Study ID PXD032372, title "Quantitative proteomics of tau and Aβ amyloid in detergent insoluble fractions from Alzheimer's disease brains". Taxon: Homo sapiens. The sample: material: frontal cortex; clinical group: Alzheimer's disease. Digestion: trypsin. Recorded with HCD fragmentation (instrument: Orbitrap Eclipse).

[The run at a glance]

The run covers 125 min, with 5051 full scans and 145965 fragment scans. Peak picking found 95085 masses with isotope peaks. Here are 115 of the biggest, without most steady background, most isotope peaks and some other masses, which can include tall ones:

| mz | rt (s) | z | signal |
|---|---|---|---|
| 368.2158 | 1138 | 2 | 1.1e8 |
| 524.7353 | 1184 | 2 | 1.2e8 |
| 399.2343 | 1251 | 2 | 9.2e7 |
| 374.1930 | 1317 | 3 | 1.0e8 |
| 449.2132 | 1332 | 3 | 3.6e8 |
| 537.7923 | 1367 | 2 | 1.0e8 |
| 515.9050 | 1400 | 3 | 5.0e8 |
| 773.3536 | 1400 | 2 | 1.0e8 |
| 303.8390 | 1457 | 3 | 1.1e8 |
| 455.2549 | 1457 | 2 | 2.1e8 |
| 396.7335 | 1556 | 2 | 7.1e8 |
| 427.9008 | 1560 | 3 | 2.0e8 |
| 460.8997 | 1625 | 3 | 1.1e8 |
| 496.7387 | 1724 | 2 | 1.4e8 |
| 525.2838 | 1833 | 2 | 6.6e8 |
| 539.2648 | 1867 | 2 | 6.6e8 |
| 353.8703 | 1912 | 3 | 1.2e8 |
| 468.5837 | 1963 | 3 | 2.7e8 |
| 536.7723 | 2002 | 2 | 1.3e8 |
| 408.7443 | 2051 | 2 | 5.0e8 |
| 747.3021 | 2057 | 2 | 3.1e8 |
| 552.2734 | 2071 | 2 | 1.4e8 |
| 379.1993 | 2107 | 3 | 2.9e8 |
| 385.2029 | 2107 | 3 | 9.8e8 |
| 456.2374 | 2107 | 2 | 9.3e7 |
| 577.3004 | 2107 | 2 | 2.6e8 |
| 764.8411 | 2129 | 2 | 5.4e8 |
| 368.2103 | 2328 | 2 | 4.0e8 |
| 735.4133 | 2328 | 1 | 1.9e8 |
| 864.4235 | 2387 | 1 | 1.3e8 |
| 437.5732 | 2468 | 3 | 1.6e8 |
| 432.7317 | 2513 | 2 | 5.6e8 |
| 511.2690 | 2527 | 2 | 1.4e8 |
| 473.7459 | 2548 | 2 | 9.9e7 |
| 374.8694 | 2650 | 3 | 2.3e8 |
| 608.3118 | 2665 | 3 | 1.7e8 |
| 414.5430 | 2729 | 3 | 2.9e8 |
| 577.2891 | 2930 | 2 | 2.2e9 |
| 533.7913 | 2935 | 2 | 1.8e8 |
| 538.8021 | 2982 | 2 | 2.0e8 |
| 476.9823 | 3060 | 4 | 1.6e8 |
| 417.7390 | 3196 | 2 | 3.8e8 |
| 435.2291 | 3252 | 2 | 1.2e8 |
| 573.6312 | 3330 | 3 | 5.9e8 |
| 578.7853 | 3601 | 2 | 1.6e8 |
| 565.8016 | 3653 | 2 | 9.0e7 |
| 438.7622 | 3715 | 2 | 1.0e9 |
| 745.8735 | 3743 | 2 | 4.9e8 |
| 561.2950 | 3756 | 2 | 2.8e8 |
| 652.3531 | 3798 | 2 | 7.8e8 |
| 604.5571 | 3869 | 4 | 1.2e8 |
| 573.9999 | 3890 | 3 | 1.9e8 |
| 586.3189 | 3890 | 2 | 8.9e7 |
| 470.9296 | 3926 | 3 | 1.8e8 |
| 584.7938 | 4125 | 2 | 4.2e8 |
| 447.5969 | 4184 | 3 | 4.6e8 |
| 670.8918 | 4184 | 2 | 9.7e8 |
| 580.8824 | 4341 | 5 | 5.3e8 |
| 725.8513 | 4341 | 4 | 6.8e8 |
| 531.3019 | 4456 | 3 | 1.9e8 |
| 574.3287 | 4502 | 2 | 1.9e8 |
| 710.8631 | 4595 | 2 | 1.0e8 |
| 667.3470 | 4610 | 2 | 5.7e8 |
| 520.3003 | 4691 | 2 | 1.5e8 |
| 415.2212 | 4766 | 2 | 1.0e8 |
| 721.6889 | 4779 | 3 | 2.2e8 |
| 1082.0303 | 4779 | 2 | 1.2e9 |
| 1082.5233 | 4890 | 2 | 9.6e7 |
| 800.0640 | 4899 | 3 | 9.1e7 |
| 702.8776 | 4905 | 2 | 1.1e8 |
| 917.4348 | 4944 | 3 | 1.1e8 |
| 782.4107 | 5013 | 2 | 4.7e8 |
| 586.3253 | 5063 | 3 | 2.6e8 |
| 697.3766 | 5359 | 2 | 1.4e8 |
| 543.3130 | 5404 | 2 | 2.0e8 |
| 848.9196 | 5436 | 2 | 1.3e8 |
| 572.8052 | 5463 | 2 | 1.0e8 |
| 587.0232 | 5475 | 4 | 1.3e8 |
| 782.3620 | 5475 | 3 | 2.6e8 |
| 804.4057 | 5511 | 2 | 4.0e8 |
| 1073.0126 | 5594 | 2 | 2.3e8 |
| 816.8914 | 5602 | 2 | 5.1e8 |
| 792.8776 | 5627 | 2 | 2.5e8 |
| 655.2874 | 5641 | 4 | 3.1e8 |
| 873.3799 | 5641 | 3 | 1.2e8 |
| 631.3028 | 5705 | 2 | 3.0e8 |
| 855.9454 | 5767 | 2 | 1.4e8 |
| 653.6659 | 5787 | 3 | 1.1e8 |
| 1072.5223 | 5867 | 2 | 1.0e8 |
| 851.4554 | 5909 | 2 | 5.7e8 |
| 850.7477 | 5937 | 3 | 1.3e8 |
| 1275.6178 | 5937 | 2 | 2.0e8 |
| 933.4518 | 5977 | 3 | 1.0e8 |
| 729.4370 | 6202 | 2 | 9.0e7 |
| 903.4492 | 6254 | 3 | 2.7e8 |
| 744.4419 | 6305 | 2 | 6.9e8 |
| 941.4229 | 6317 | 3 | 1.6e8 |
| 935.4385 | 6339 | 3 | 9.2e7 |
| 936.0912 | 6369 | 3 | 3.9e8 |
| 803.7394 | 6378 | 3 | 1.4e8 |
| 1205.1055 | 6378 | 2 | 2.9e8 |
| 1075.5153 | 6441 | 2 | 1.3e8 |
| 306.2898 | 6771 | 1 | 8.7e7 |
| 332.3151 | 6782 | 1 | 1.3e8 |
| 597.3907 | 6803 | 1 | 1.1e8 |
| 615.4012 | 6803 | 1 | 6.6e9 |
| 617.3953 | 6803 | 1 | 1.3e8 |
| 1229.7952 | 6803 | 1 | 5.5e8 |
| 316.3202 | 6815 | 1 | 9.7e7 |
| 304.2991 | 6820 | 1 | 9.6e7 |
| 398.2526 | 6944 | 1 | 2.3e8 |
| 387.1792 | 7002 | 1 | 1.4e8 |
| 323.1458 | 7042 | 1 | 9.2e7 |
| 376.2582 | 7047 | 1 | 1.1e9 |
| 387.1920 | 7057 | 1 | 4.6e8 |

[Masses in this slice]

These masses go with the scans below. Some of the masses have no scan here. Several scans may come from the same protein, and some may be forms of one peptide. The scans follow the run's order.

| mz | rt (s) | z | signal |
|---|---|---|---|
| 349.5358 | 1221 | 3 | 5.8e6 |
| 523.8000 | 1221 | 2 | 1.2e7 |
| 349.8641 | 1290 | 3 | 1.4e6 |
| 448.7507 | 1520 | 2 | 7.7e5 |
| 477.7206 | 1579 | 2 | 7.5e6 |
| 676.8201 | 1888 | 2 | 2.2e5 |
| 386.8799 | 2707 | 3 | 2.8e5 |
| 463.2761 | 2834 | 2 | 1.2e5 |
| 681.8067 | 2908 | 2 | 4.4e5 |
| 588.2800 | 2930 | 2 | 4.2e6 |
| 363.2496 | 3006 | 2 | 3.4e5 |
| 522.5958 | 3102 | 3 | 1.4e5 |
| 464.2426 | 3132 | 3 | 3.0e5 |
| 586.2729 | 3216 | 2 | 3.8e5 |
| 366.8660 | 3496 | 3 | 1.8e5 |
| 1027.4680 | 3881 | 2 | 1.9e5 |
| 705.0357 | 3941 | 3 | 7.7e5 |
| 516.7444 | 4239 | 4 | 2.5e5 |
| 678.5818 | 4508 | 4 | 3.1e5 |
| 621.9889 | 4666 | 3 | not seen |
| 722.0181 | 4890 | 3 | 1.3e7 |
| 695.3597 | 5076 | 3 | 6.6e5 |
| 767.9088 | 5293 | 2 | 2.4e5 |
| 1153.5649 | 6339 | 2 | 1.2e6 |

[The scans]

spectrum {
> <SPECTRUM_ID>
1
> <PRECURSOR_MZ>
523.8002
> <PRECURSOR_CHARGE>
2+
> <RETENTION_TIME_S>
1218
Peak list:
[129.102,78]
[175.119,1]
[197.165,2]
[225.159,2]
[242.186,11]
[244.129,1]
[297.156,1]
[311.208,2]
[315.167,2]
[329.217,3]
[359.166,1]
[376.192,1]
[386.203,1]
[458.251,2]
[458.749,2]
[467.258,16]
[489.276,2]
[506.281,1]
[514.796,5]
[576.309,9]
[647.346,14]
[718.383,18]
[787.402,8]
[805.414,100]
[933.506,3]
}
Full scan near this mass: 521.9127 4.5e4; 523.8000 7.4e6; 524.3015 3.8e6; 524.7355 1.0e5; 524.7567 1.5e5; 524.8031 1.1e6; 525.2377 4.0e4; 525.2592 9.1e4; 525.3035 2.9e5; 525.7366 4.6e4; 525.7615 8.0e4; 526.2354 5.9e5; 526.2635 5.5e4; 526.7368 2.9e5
Peak annotations: y1 175.119 | b2-NH3 225.159 | b2 242.186 | b3-H2O 311.208 | y6-H2O²⁺ 315.167 | b3 329.217 | y3-NH3 359.166 | y3 376.192 | internal ASLN 386.203 | y9-H2O²⁺ 458.251 | y9-NH3²⁺ 458.749 | y9²⁺ 467.258 | y4 489.276 | parent-H2O²⁺ 514.796 | y5 576.309 | y6 647.346 | y7 718.383 | y8-H2O 787.402 | y8 805.414 | y9 933.506
Assignment: LKSAASLNSR [high, 99%]
Source protein: Serine protease 1 (PRSS1, P00760, Bos taurus), a common contaminant

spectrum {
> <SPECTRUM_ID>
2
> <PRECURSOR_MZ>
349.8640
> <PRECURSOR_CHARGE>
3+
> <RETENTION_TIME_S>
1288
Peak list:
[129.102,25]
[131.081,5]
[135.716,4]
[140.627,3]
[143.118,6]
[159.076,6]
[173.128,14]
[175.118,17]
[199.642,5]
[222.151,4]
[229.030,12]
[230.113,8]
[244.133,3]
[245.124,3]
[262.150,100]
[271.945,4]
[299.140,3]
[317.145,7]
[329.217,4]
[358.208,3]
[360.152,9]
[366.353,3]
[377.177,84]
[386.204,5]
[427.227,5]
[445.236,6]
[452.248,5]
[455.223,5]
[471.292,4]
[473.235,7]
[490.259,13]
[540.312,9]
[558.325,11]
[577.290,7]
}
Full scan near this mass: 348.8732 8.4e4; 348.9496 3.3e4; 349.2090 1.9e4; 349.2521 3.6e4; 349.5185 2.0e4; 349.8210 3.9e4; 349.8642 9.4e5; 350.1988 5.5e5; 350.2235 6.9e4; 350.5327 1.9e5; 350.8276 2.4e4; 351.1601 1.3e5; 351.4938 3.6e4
Relative to scan 1, the neutral mass is about 0.98 Da heavier. The peaks in common include scan 1's b3 and y1. Shifted by that mass: that scan's y3 to 377.177, y4 to 490.259, y5 to 577.290.
Peak annotations: internal SA-CO 131.081 | internal SA 159.076 | y1 175.118 | internal SAA 230.113 | y2-NH3 245.124 | y2 262.150 | internal SAAS 317.145 | b3 329.217 | internal KSAA 358.208 | y3-NH3 360.152 | y3 377.177 | b5 471.292 | y4-NH3 473.235 | y4 490.259 | b6-H2O 540.312 | b6 558.325 | y5 577.290
Assignment: LKSAASLN(deam)SR [high, 98%]
Source protein: Serine protease 1 (PRSS1, P00760, Bos taurus), a common contaminant

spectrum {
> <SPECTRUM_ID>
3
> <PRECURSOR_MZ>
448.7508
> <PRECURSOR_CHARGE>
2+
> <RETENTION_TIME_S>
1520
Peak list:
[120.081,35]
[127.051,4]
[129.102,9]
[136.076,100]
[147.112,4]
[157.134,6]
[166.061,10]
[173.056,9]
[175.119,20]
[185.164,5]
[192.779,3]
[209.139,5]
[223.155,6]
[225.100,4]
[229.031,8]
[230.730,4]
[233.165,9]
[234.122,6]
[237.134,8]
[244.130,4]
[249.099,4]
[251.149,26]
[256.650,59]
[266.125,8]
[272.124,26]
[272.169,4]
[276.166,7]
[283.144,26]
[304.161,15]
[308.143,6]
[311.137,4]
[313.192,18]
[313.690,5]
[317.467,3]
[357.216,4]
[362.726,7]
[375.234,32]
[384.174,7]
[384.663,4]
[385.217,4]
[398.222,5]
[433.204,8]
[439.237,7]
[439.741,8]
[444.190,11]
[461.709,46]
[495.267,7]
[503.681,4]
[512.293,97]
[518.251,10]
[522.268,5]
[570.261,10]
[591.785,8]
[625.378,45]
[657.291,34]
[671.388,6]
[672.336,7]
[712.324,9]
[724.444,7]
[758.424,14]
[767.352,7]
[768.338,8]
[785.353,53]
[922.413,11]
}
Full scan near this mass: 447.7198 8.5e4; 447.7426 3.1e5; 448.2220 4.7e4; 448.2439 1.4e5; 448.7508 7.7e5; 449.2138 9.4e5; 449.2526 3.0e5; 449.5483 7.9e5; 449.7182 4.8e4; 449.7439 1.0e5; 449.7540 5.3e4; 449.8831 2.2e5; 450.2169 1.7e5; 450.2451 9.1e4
Peak annotations: b2 173.056 | y1 175.119 | a3 244.130 | y4²⁺ 256.650 | b3 272.124 | y2 276.166 | y5²⁺ 313.192 | y6²⁺ 362.726 | y3 375.234 | parent-H2O²⁺ 439.741 | y4-NH3 495.267 | y4 512.293 | b5 522.268 | y5 625.378 | y6 724.444
Assignment: GDVIHVTR [high, 99%]
Source protein: Rho guanine nucleotide exchange factor 7 (ARHGEF7, Q14155)
Apparently also in the isolation window: YFLHQSHEER [z=3] - y2 304.161 | b2 311.137 | y3 433.204 | y4 570.261 | y5 657.291 | y6 785.353 | y7 922.413

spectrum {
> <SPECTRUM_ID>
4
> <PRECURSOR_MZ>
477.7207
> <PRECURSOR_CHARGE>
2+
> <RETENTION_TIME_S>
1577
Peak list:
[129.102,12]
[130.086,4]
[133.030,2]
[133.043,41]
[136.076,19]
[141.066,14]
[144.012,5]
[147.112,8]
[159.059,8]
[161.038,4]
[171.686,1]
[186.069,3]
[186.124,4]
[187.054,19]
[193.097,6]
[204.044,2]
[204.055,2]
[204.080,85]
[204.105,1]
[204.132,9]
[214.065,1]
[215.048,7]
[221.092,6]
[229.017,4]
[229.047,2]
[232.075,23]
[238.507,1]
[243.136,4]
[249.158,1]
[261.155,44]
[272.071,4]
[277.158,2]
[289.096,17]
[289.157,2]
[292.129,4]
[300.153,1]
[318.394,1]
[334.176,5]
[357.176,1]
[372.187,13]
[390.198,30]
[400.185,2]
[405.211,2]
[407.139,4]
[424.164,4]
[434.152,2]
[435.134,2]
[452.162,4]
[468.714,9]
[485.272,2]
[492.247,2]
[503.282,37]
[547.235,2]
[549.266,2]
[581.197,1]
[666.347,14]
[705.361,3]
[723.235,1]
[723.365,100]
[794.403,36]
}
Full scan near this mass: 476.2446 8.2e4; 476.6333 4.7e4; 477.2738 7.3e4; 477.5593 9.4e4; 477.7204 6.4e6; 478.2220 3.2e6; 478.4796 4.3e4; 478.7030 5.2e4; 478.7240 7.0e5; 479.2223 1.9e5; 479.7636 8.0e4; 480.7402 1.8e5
Peak annotations: y1-H2O 129.102 | y1-NH3 130.086 | a1 133.043 | immonium Y 136.076 | y1 147.112 | y2-H2O 186.124 | internal GY-CO 193.097 | a2 204.080 | y2 204.132 | b2-H2O 214.065 | internal GY 221.092 | b2 232.075 | y5-H2O²⁺ 243.136 | y3 261.155 | b3 289.096 | internal AGY 292.129 | internal LEG 300.153 | internal GYL 334.176 | internal LEGG 357.176 | y4-H2O 372.187 | y4 390.198 | internal AGYL 405.211 | a4 424.164 | b4-H2O 434.152 | b4 452.162 | parent-H2O²⁺ 468.714 | y5-H2O 485.272 | y5 503.282 | b5-H2O 547.235 | y6 666.347 | y7-H2O 705.361 | y7 723.365 | y8 794.403
Assignment: C(cam)AGYLEGGK [high, 99%]
Source protein: Serine protease 1 (PRSS1, P00760, Bos taurus), a common contaminant

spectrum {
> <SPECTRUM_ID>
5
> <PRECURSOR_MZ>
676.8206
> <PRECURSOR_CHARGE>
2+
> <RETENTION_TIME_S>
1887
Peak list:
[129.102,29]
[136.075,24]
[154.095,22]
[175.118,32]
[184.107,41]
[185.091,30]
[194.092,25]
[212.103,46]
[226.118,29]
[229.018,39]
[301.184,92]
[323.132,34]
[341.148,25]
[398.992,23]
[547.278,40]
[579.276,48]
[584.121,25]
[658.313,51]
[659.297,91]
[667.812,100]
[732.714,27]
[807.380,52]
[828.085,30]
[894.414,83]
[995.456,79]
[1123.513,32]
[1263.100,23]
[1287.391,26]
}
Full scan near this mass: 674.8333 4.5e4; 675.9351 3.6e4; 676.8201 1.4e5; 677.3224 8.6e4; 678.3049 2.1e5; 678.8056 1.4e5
Peak annotations: y1-H2O 129.102 | immonium Y 136.075 | b2-H2O 212.103 | y3 301.184 | b3-NH3 341.148 | y5 579.276 | parent-H2O²⁺ 667.812 | y7 807.380 | y8 894.414 | y9 995.456 | y10 1123.513
Assignment: QTQTSEVYDGPK [high, 99%]
Source protein: Pericentriolar material 1 protein (PCM1, Q15154)

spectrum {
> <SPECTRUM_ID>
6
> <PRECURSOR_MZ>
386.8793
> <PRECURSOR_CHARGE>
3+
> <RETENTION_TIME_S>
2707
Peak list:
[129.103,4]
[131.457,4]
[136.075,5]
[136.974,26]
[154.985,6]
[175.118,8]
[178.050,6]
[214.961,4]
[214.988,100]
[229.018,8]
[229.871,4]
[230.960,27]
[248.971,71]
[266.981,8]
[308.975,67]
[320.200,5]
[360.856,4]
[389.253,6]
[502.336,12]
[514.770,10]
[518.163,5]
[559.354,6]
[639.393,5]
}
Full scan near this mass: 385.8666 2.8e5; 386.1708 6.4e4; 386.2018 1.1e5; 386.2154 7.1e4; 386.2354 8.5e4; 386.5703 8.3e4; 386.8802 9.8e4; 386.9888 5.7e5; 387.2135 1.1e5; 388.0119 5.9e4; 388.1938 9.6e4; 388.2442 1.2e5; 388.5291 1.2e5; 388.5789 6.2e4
Peak annotations: immonium Y 136.075 | y1 175.118 | y5²⁺ 320.200 | y3 389.253 | y4 502.336 | y5 639.393
Assignment: IQDYHILTR [fairly high, 90%]
Source protein: Tyrosine-protein kinase JAK2 (JAK2, O60674)

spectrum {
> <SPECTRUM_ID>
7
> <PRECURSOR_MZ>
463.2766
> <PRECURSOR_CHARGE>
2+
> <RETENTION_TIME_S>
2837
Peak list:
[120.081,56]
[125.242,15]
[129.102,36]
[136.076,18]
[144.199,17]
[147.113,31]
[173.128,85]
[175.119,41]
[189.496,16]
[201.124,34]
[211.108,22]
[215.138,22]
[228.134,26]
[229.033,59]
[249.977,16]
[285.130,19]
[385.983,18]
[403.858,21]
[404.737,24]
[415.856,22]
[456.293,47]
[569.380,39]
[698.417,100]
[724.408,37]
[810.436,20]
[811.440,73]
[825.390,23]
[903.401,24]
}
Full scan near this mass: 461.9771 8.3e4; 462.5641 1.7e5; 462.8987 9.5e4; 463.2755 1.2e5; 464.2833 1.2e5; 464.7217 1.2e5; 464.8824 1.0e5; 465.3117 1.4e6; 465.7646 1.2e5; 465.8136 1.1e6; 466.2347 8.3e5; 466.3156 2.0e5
Peak annotations: y1 175.119 | b2-NH3 211.108 | b2 228.134 | y7-H2O²⁺ 404.737 | y4 456.293 | y5 569.380 | y6 698.417
Assignment: VQELPLAR [fairly high, 85%]; or none of these [very low, 15%]
Source protein: Nuclear transcription factor Y subunit gamma (NFYC, Q13952)

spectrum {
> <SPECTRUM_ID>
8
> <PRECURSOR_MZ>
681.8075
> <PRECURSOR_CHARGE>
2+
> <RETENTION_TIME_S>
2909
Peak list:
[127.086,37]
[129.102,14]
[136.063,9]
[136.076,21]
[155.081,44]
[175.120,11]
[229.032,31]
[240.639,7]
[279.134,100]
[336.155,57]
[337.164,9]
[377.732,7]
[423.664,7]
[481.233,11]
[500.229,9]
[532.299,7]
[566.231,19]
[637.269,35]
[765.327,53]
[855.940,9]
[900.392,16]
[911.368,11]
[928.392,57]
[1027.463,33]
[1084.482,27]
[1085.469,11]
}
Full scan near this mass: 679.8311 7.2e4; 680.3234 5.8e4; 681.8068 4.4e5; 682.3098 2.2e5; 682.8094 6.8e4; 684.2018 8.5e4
Peak annotations: internal GP-CO 127.086 | immonium Y 136.076 | internal GP 155.081 | y2 279.134 | y3 336.155 | internal AQH 337.164 | internal HAQY 500.229 | b6 566.231 | b7 637.269 | b8 765.327 | a9 900.392 | b9-NH3 911.368 | b9 928.392 | b10 1027.463 | b11 1084.482
Assignment: DGGAQHAQYVGPY [high, 99%]
Source protein: Serine/threonine-protein kinase BRSK2 (BRSK2, Q8IWQ3)

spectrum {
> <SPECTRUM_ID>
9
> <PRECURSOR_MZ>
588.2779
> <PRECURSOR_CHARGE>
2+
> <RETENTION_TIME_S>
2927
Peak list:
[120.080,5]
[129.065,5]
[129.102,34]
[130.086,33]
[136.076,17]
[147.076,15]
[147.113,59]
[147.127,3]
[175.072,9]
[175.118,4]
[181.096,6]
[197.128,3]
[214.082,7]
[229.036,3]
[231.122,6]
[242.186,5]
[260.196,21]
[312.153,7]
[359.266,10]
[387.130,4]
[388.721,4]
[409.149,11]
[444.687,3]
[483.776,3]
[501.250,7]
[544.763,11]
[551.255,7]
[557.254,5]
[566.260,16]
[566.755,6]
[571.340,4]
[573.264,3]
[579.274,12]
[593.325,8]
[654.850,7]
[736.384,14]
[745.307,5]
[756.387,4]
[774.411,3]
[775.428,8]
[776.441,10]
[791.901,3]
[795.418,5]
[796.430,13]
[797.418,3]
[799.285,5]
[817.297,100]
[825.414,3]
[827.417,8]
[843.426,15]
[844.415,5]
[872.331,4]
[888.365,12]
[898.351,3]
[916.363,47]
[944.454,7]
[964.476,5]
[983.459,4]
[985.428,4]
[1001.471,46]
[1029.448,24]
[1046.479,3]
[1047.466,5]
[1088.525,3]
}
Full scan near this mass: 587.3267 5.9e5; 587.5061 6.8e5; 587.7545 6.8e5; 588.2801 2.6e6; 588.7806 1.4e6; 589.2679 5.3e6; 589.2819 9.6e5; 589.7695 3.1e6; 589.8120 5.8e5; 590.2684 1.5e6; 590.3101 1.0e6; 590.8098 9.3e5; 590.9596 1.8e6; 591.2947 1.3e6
Peak annotations: y1-H2O 129.102 | y1-NH3 130.086 | immonium Y 136.076 | a2 147.076 | y1 147.113 | b2 175.072 | b3-H2O 214.082 | y2-H2O 242.186 | y2 260.196 | y3 359.266 | y9²⁺ 501.250 | y10²⁺ 544.763 | parent-H2O²⁺ 579.274 | y5 593.325 | y6 756.387 | b8-H2O 799.285 | b8 817.297 | y7-H2O 825.414 | y7 843.426 | a9 888.365 | b9-H2O 898.351 | b9 916.363 | b10 1029.448 | y10 1088.525
Assignment: SSGTSYPDVLK + a sodium ion in place of a proton (+21.982 Da) (site open) [fairly high, 90%]
Source protein: Serine protease 1 (PRSS1, P00760, Bos taurus), a common contaminant

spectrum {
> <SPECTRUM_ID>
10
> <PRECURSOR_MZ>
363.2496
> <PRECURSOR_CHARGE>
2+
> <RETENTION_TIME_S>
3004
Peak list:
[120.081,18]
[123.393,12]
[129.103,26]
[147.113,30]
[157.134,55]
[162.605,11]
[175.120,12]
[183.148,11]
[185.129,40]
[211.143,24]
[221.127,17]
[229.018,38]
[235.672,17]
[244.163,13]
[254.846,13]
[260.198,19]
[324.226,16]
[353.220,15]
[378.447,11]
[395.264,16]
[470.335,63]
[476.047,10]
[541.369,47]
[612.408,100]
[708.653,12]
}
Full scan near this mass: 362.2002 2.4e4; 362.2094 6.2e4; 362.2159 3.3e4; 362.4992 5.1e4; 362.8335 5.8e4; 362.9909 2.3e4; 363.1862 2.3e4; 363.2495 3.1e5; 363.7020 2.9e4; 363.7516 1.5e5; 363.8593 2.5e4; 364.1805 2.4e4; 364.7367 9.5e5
Peak annotations: y1-H2O 129.103 | y1 147.113 | a2 157.134 | internal PL-CO 183.148 | b2 185.129 | internal PL 211.143 | y4²⁺ 235.672 | y2 260.198 | b4 353.220 | internal APLL 395.264 | y4 470.335 | y5 541.369 | y6 612.408
Assignment: LAAPLLK [fairly high, 90%]
Source protein: Delta-1-pyrroline-5-carboxylate synthase (ALDH18A1, P54886)

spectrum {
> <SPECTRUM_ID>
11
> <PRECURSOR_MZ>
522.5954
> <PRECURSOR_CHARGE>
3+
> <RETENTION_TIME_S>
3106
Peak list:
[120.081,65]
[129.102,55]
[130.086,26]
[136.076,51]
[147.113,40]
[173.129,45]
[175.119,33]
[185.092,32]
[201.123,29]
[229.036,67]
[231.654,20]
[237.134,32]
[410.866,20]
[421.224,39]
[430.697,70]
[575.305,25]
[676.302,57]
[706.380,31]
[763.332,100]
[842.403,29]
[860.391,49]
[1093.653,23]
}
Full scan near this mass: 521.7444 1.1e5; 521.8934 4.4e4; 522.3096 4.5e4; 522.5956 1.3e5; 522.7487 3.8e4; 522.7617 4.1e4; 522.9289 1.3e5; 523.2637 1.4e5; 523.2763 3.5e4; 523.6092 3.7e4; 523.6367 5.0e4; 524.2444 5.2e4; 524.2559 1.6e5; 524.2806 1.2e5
Peak annotations: y1 175.119 | internal PS 185.092 | b2 237.134 | y7²⁺ 430.697 | y5 676.302 | b7 706.380 | y6 763.332 | y7 860.391
Assignment: VHTTPGLPSGWEER [fairly high, 90%]
Source protein: E3 ubiquitin-protein ligase NEDD4-like (NEDD4L, Q96PU5)

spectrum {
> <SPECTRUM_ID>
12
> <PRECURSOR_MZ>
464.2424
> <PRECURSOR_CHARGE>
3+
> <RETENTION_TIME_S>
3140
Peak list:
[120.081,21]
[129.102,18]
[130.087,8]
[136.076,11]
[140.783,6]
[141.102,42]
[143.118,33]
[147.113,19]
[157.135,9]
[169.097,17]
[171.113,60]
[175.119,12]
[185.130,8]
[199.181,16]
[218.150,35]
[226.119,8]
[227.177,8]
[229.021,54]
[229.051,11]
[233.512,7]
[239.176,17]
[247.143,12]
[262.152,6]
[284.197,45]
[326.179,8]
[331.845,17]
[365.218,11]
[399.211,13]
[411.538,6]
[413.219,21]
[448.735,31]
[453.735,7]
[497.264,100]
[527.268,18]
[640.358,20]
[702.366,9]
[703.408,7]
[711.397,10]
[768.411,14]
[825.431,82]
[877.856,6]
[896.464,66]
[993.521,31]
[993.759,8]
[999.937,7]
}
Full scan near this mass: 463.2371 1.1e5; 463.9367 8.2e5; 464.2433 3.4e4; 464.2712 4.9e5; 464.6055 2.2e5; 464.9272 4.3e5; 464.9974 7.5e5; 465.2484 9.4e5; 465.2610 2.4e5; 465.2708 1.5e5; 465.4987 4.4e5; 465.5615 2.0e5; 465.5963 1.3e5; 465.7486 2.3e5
Peak annotations: no ion series assigned
Assignment: no confident match
A peptide near this m/z would explain some peaks: VALLPAGGALQHSR [z=3] - b2 171.113 | y1 175.119 | y2 262.152 | b3 284.197 | y3 399.211 | y4 527.268 | y7 768.411 | y8 825.431 | y9 896.464 | y10 993.521

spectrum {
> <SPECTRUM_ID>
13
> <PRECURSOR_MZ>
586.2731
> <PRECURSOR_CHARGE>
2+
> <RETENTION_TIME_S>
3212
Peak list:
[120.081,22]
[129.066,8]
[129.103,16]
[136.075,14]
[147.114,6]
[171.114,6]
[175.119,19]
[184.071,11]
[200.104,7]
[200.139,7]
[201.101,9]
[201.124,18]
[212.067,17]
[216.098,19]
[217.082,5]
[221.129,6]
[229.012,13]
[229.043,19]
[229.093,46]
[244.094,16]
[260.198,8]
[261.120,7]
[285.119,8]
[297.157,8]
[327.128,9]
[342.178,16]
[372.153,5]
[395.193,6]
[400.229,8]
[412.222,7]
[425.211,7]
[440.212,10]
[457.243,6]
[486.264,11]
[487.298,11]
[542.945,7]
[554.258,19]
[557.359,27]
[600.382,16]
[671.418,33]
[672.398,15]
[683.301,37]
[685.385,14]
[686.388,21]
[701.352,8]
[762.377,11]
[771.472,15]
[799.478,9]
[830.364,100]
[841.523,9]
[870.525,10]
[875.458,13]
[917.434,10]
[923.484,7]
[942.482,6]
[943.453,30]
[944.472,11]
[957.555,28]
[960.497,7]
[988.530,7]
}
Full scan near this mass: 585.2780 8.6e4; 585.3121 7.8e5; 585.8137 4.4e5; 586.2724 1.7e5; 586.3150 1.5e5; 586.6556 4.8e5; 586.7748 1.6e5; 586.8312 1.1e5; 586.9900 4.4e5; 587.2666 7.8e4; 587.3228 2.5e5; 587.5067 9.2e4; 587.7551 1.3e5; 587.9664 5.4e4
Peak annotations: immonium F 120.081 | immonium Y 136.075 | y1 175.119 | a2 201.101 | b2-NH3 212.067 | b2 229.093 | b3 342.178 | y3 425.211 | y4 554.258 | y5 683.301 | y6 830.364 | y7 943.453
Assignment: NNIFEESYR [high, 99%]
Source protein: E3 ubiquitin-protein ligase NEDD4-like (NEDD4L, Q96PU5)
Apparently also in the isolation window: LRTDSQSEAVAIQAIR [z=3] - y4 487.298 | y5 600.382 | y6 671.418 | y8 841.523 | b8 917.434

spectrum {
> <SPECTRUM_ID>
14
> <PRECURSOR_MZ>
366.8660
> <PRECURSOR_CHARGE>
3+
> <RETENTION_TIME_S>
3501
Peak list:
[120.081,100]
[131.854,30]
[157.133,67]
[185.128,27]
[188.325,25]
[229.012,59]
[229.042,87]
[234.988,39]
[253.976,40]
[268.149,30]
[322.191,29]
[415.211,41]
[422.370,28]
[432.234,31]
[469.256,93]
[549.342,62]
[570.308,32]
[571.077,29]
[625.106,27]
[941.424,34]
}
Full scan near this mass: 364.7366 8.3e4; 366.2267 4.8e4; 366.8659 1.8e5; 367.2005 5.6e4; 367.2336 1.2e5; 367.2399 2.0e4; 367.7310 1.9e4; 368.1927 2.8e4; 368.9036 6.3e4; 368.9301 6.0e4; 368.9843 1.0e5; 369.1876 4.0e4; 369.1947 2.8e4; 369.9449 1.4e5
Peak annotations: immonium F 120.081 | y2 322.191 | b3-NH3 415.211 | b3 432.234 | y3 469.256 | y4 570.308
Assignment: QRFPTFFR [high, 99%]
Source protein: Gamma-aminobutyric acid type B receptor subunit 1 (GABBR1, Q9UBS5)

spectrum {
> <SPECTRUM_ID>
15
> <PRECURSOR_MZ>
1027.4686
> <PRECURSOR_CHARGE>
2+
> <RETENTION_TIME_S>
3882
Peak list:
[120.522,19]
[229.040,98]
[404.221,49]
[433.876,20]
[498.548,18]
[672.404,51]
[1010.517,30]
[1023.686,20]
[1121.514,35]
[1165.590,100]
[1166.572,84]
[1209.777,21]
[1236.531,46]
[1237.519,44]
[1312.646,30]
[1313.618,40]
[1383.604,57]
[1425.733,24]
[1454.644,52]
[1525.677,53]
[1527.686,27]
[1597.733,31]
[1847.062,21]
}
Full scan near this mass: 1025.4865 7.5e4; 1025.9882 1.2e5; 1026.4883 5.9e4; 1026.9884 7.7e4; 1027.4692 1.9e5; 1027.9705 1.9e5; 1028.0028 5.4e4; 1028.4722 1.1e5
Peak annotations: y4 404.221 | y11 1121.514 | y12 1236.531 | y13 1383.604 | y14 1454.644 | y15 1525.677
Assignment: LGASEAAAFDSDESEAVGATR [fairly high, 90%]
Source protein: Protein KIBRA (WWC1, Q8IX03)

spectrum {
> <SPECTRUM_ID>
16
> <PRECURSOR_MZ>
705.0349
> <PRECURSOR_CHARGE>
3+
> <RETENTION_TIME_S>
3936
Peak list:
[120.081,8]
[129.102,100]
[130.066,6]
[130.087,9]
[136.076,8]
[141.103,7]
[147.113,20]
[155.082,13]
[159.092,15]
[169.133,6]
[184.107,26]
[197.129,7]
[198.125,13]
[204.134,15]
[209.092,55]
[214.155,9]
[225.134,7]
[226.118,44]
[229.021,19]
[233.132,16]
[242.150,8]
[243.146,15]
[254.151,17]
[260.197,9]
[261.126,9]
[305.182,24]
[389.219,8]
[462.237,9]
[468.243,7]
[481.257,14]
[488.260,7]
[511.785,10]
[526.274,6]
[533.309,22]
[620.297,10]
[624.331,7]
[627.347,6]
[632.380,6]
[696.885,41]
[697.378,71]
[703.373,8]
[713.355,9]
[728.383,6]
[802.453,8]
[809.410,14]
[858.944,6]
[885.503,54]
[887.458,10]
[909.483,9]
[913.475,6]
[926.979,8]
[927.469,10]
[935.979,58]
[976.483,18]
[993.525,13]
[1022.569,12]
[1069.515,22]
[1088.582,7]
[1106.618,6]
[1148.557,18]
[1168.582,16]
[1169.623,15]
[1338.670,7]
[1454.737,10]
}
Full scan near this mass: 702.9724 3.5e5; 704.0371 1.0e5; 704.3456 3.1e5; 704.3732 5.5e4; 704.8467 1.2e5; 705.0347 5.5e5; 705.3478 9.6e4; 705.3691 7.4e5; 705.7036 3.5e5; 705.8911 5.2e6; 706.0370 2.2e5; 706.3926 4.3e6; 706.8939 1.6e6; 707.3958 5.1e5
Peak annotations: y1-H2O 129.102 | y1-NH3 130.087 | immonium Y 136.076 | y1 147.113 | immonium W 159.092 | b2-H2O 225.134 | b2-NH3 226.118 | b2 243.146 | internal PGV 254.151 | y2 260.197 | y6-H2O²⁺ 389.219 | y4 533.309 | y5 632.380 | y12²⁺ 809.410 | y13²⁺ 858.944 | y14²⁺ 887.458 | y7 909.483 | y15-H2O²⁺ 926.979 | y15²⁺ 935.979 | y8 1069.515 | y9 1168.582 | y11 1454.737
Assignment: NKPGVYTK(cam)VC(cam)NYVSWIK [medium, 70%]; or none of these [very low, 30%]
Source protein: Serine protease 1 (PRSS1, P00760, Bos taurus), a common contaminant, if the peptide is right

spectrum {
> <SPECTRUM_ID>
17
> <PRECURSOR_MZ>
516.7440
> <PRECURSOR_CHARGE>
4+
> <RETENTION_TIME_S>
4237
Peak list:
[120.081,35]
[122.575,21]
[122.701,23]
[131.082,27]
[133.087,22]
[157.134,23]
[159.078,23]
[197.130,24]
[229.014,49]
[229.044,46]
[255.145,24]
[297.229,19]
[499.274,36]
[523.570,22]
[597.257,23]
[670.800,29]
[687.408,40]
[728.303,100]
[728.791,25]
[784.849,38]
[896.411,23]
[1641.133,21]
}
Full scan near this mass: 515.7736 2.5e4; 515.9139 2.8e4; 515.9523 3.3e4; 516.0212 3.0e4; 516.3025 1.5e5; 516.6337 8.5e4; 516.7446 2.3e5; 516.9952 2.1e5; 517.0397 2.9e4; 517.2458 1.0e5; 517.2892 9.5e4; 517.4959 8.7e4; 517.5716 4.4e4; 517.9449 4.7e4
Peak annotations: immonium F 120.081 | internal SA-CO 131.082 | internal SA 159.078 | a2 197.130 | y12³⁺ 523.570 | y9²⁺ 597.257 | y10²⁺ 670.800 | y11²⁺ 728.303 | y12²⁺ 784.849 | y7 896.411
Assignment: (pyro)-QIISALDFC(cam)HSHSIC(cam)HR [fairly high, 90%]
Source protein: Serine/threonine-protein kinase BRSK2 (BRSK2, Q8IWQ3)

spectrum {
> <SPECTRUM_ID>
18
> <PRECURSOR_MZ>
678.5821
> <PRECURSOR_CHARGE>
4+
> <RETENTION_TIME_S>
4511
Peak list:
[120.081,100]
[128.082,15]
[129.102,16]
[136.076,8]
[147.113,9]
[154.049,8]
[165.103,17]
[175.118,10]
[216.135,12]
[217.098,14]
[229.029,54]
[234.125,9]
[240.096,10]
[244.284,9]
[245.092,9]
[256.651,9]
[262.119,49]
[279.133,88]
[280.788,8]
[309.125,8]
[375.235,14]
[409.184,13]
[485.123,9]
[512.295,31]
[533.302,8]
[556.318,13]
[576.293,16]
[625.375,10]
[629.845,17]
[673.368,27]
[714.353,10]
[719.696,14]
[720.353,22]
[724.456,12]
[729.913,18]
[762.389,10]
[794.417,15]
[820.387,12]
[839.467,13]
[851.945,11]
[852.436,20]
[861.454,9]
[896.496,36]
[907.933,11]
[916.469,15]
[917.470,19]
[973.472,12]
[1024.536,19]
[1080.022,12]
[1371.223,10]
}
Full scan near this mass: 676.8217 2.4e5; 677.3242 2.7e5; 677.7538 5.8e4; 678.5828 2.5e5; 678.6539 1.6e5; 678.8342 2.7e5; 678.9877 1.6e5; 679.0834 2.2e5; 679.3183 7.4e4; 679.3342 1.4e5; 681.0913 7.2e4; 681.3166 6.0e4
Compared with scan 3, the neutral mass is about 1814.81 Da heavier. The peaks in common include that scan's y1, y3, y4, y4²⁺, y5 and y6.
Peak annotations: immonium F 120.081 | y1 175.118 | internal SK 216.135 | a2 234.125 | b2-NH3 245.092 | y4²⁺ 256.651 | b2 262.119 | y3 375.235 | b3 409.184 | y4 512.295 | y10²⁺ 556.318 | y5 625.375 | y11²⁺ 629.845 | y12²⁺ 673.368 | y6 724.456 | y13²⁺ 729.913 | y14²⁺ 794.417 | y7 839.467 | y15²⁺ 851.945 | y8 896.496 | y16-NH3²⁺ 907.933 | y16²⁺ 916.469 | y17²⁺ 973.472
Assignment: FNFQQTNEDELSFSKGDVIHVTR [high, 99%]
Source protein: Rho guanine nucleotide exchange factor 7 (ARHGEF7, Q14155)

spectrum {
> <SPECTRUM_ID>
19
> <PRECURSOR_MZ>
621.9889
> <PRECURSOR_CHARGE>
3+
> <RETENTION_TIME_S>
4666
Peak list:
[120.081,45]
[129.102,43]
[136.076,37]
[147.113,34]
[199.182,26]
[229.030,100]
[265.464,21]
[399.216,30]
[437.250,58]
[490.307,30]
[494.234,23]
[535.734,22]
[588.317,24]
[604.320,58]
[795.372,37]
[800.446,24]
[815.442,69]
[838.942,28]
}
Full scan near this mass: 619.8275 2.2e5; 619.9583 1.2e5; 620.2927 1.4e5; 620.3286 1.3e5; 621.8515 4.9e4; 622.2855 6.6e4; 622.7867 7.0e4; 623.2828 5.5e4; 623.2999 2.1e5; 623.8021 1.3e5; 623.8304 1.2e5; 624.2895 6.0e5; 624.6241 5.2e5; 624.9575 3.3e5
Peak annotations: no ion series assigned
Assignment: unidentified

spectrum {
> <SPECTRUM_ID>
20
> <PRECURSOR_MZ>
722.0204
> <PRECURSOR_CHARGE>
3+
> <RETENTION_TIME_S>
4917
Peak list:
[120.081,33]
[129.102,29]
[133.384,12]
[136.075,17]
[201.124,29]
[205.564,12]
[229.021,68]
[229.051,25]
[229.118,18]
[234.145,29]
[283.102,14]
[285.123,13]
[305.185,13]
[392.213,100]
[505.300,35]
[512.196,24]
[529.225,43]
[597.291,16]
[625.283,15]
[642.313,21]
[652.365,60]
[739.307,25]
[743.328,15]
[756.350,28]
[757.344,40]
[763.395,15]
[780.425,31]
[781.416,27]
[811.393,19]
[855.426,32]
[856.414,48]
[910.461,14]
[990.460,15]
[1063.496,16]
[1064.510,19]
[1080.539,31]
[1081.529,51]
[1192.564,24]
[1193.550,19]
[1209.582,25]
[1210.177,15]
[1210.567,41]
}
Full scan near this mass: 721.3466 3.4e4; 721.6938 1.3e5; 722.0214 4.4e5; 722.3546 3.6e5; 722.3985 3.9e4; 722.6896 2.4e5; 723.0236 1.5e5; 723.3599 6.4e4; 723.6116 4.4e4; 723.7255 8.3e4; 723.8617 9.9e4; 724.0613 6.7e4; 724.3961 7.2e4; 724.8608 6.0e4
Peak annotations: immonium F 120.081 | y1-H2O 129.102 | internal IS 201.124 | internal VE 229.118 | y2 234.145 | y3 305.185 | y4 392.213 | y5 505.300 | b5-NH3 512.196 | b5 529.225 | b6-NH3 625.283 | b6 642.313 | y6 652.365 | b7 756.350 | y7-H2O 763.395 | y7 781.416 | b8 855.426 | y8 910.461 | y10-H2O 1063.496 | y10-NH3 1064.510 | y10 1081.529 | y11-H2O 1192.564 | y11-NH3 1193.550 | y11 1210.567
Assignment: LGEDNINVVEGNEQ(deam)FISASK [low, 55%]; or LGEDNINVVEGN(deam)EQFISASK [very low, 35%]
The site of the modification is ambiguous.
Source protein: Serine protease 1 (PRSS1, P00760, Bos taurus), a common contaminant

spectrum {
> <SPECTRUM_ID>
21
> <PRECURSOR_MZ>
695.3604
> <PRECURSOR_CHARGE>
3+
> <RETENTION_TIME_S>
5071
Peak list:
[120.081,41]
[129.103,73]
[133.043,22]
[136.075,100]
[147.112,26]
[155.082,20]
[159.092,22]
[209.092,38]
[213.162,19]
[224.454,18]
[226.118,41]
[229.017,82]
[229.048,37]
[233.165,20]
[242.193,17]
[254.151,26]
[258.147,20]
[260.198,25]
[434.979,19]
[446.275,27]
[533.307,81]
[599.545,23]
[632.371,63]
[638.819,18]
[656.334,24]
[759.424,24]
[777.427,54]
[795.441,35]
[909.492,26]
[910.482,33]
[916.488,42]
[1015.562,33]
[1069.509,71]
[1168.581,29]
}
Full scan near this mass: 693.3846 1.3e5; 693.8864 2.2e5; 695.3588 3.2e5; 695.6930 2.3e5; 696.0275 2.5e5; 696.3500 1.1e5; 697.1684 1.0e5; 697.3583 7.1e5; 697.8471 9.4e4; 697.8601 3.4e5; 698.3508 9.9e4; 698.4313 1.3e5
Peak annotations: y1-H2O 129.103 | immonium C(cam) 133.043 | immonium Y 136.075 | y1 147.112 | internal PG 155.082 | immonium W 159.092 | b2-NH3 226.118 | internal PGV 254.151 | internal TK(fo) 258.147 | y2 260.198 | y3 446.275 | y4 533.307 | y5 632.371 | y6-H2O 777.427 | y6 795.441 | y7 909.492 | b8 916.488 | b9 1015.562 | y8 1069.509 | y9 1168.581
Assignment: NKPGVYTK(fo)VC(cam)NYVSWIK [fairly high, 85%]; or none of these [very low, 15%]
Source protein: Serine protease 1 (PRSS1, P00760, Bos taurus), a common contaminant

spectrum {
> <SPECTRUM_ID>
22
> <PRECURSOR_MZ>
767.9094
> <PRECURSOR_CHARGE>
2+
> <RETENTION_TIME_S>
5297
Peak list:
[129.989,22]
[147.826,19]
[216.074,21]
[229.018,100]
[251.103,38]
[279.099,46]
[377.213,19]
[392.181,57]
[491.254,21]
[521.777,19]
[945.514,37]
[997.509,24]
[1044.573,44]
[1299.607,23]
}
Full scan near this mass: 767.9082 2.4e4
Peak annotations: a2 251.103 | b2 279.099 | b3 392.181 | b4 491.254 | y9 945.514 | y10 1044.573
Assignment: DYLVVAQEALSAQK [fairly high, 90%]
Source protein: Protein KIBRA (WWC1, Q8IX03)

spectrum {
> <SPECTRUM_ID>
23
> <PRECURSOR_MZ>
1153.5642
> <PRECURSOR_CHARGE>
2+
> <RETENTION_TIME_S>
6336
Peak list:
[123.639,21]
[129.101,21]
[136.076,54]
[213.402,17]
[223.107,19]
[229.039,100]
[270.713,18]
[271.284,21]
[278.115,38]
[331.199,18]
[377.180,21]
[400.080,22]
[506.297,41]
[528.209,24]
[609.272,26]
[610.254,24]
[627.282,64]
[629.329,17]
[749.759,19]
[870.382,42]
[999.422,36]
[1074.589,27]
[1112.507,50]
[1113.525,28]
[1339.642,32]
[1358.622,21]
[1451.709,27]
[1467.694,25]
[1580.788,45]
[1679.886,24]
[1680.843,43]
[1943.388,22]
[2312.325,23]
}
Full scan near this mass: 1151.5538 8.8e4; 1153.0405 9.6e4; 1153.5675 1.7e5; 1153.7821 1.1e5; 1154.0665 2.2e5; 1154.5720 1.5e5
Peak annotations: y1-H2O 129.101 | immonium Y 136.076 | a2 223.107 | internal YN 278.115 | internal YNV 377.180 | b4 528.209 | b5-H2O 609.272 | b5-NH3 610.254 | b5 627.282 | y7 870.382 | y8 999.422 | y9 1112.507 | y11 1339.642 | y12 1467.694 | y13 1580.788
Assignment: SYYNVVLQNILETENEYSK [fairly high, 90%]
Source protein: Rho guanine nucleotide exchange factor 7 (ARHGEF7, Q14155)

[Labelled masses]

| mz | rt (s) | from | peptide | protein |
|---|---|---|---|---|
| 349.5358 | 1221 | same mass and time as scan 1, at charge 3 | LKSAASLNSR | PRSS1 of Bos taurus, a contaminant |
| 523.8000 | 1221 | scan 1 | LKSAASLNSR | PRSS1 of Bos taurus, a contaminant |
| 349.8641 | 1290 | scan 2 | LKSAASLN(deam)SR | PRSS1 of Bos taurus, a contaminant |
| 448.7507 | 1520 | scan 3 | GDVIHVTR | ARHGEF7 |
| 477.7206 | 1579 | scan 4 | C(cam)AGYLEGGK | PRSS1 of Bos taurus, a contaminant |
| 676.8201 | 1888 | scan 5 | QTQTSEVYDGPK | PCM1 |
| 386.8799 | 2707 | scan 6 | IQDYHILTR | JAK2 |
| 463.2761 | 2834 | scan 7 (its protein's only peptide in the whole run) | VQELPLAR | NFYC (rests on one peptide) |
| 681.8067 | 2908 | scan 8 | DGGAQHAQYVGPY | BRSK2 |
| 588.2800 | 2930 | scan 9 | SSGTSYPDVLK, carrying a sodium ion in place of a proton (+21.982 Da) at an undetermined site | PRSS1 of Bos taurus, a contaminant |
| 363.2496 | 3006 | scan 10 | LAAPLLK | ALDH18A1 |
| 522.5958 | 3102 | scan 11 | VHTTPGLPSGWEER | NEDD4L |
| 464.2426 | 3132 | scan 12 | no label | - |
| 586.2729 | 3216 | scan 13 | NNIFEESYR | NEDD4L |
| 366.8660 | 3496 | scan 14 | QRFPTFFR | GABBR1 |
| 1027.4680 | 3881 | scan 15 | LGASEAAAFDSDESEAVGATR | WWC1 |
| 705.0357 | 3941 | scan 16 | NKPGVYTK(cam)VC(cam)NYVSWIK (uncertain) | PRSS1 of Bos taurus, a contaminant, if the peptide is right |
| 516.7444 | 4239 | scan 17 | (pyro)-QIISALDFC(cam)HSHSIC(cam)HR | BRSK2 |
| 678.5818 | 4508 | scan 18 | FNFQQTNEDELSFSKGDVIHVTR | ARHGEF7 |
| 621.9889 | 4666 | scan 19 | no label | - |
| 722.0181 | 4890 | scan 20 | LGEDNINVVEGNEQ(deam)FISASK (site uncertain) | PRSS1 of Bos taurus, a contaminant |
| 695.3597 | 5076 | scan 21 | NKPGVYTK(fo)VC(cam)NYVSWIK | PRSS1 of Bos taurus, a contaminant |
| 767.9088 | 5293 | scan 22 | DYLVVAQEALSAQK | WWC1 |
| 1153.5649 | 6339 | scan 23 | SYYNVVLQNILETENEYSK | ARHGEF7 |

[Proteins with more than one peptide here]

- Scans 1, 2, 4, 9, 20 and 21: 5 peptides of Serine protease 1 (PRSS1, P00760, Bos taurus), a common contaminant. These scans cover residues 73-92, 113-122, 149-159, 185-193 and 224-240 of its 246 residues. Scan 16 may belong here too.
- Scans 3, 18 and 23: 3 peptides of Rho guanine nucleotide exchange factor 7 (ARHGEF7, Q14155). These scans cover residues 193-215 and 270-288 of its 803 residues.
- Scans 8 and 17: 2 peptides of Serine/threonine-protein kinase BRSK2 (BRSK2, Q8IWQ3). These scans cover residues 7-19 and 124-140 of its 736 residues.
- Scans 11 and 13: 2 peptides of E3 ubiquitin-protein ligase NEDD4-like (NEDD4L, Q96PU5). These scans cover residues 381-394 and 625-633 of its 975 residues.
- Scans 15 and 22: 2 peptides of Protein KIBRA (WWC1, Q8IX03). These scans cover residues 98-111 and 641-661 of its 1113 residues.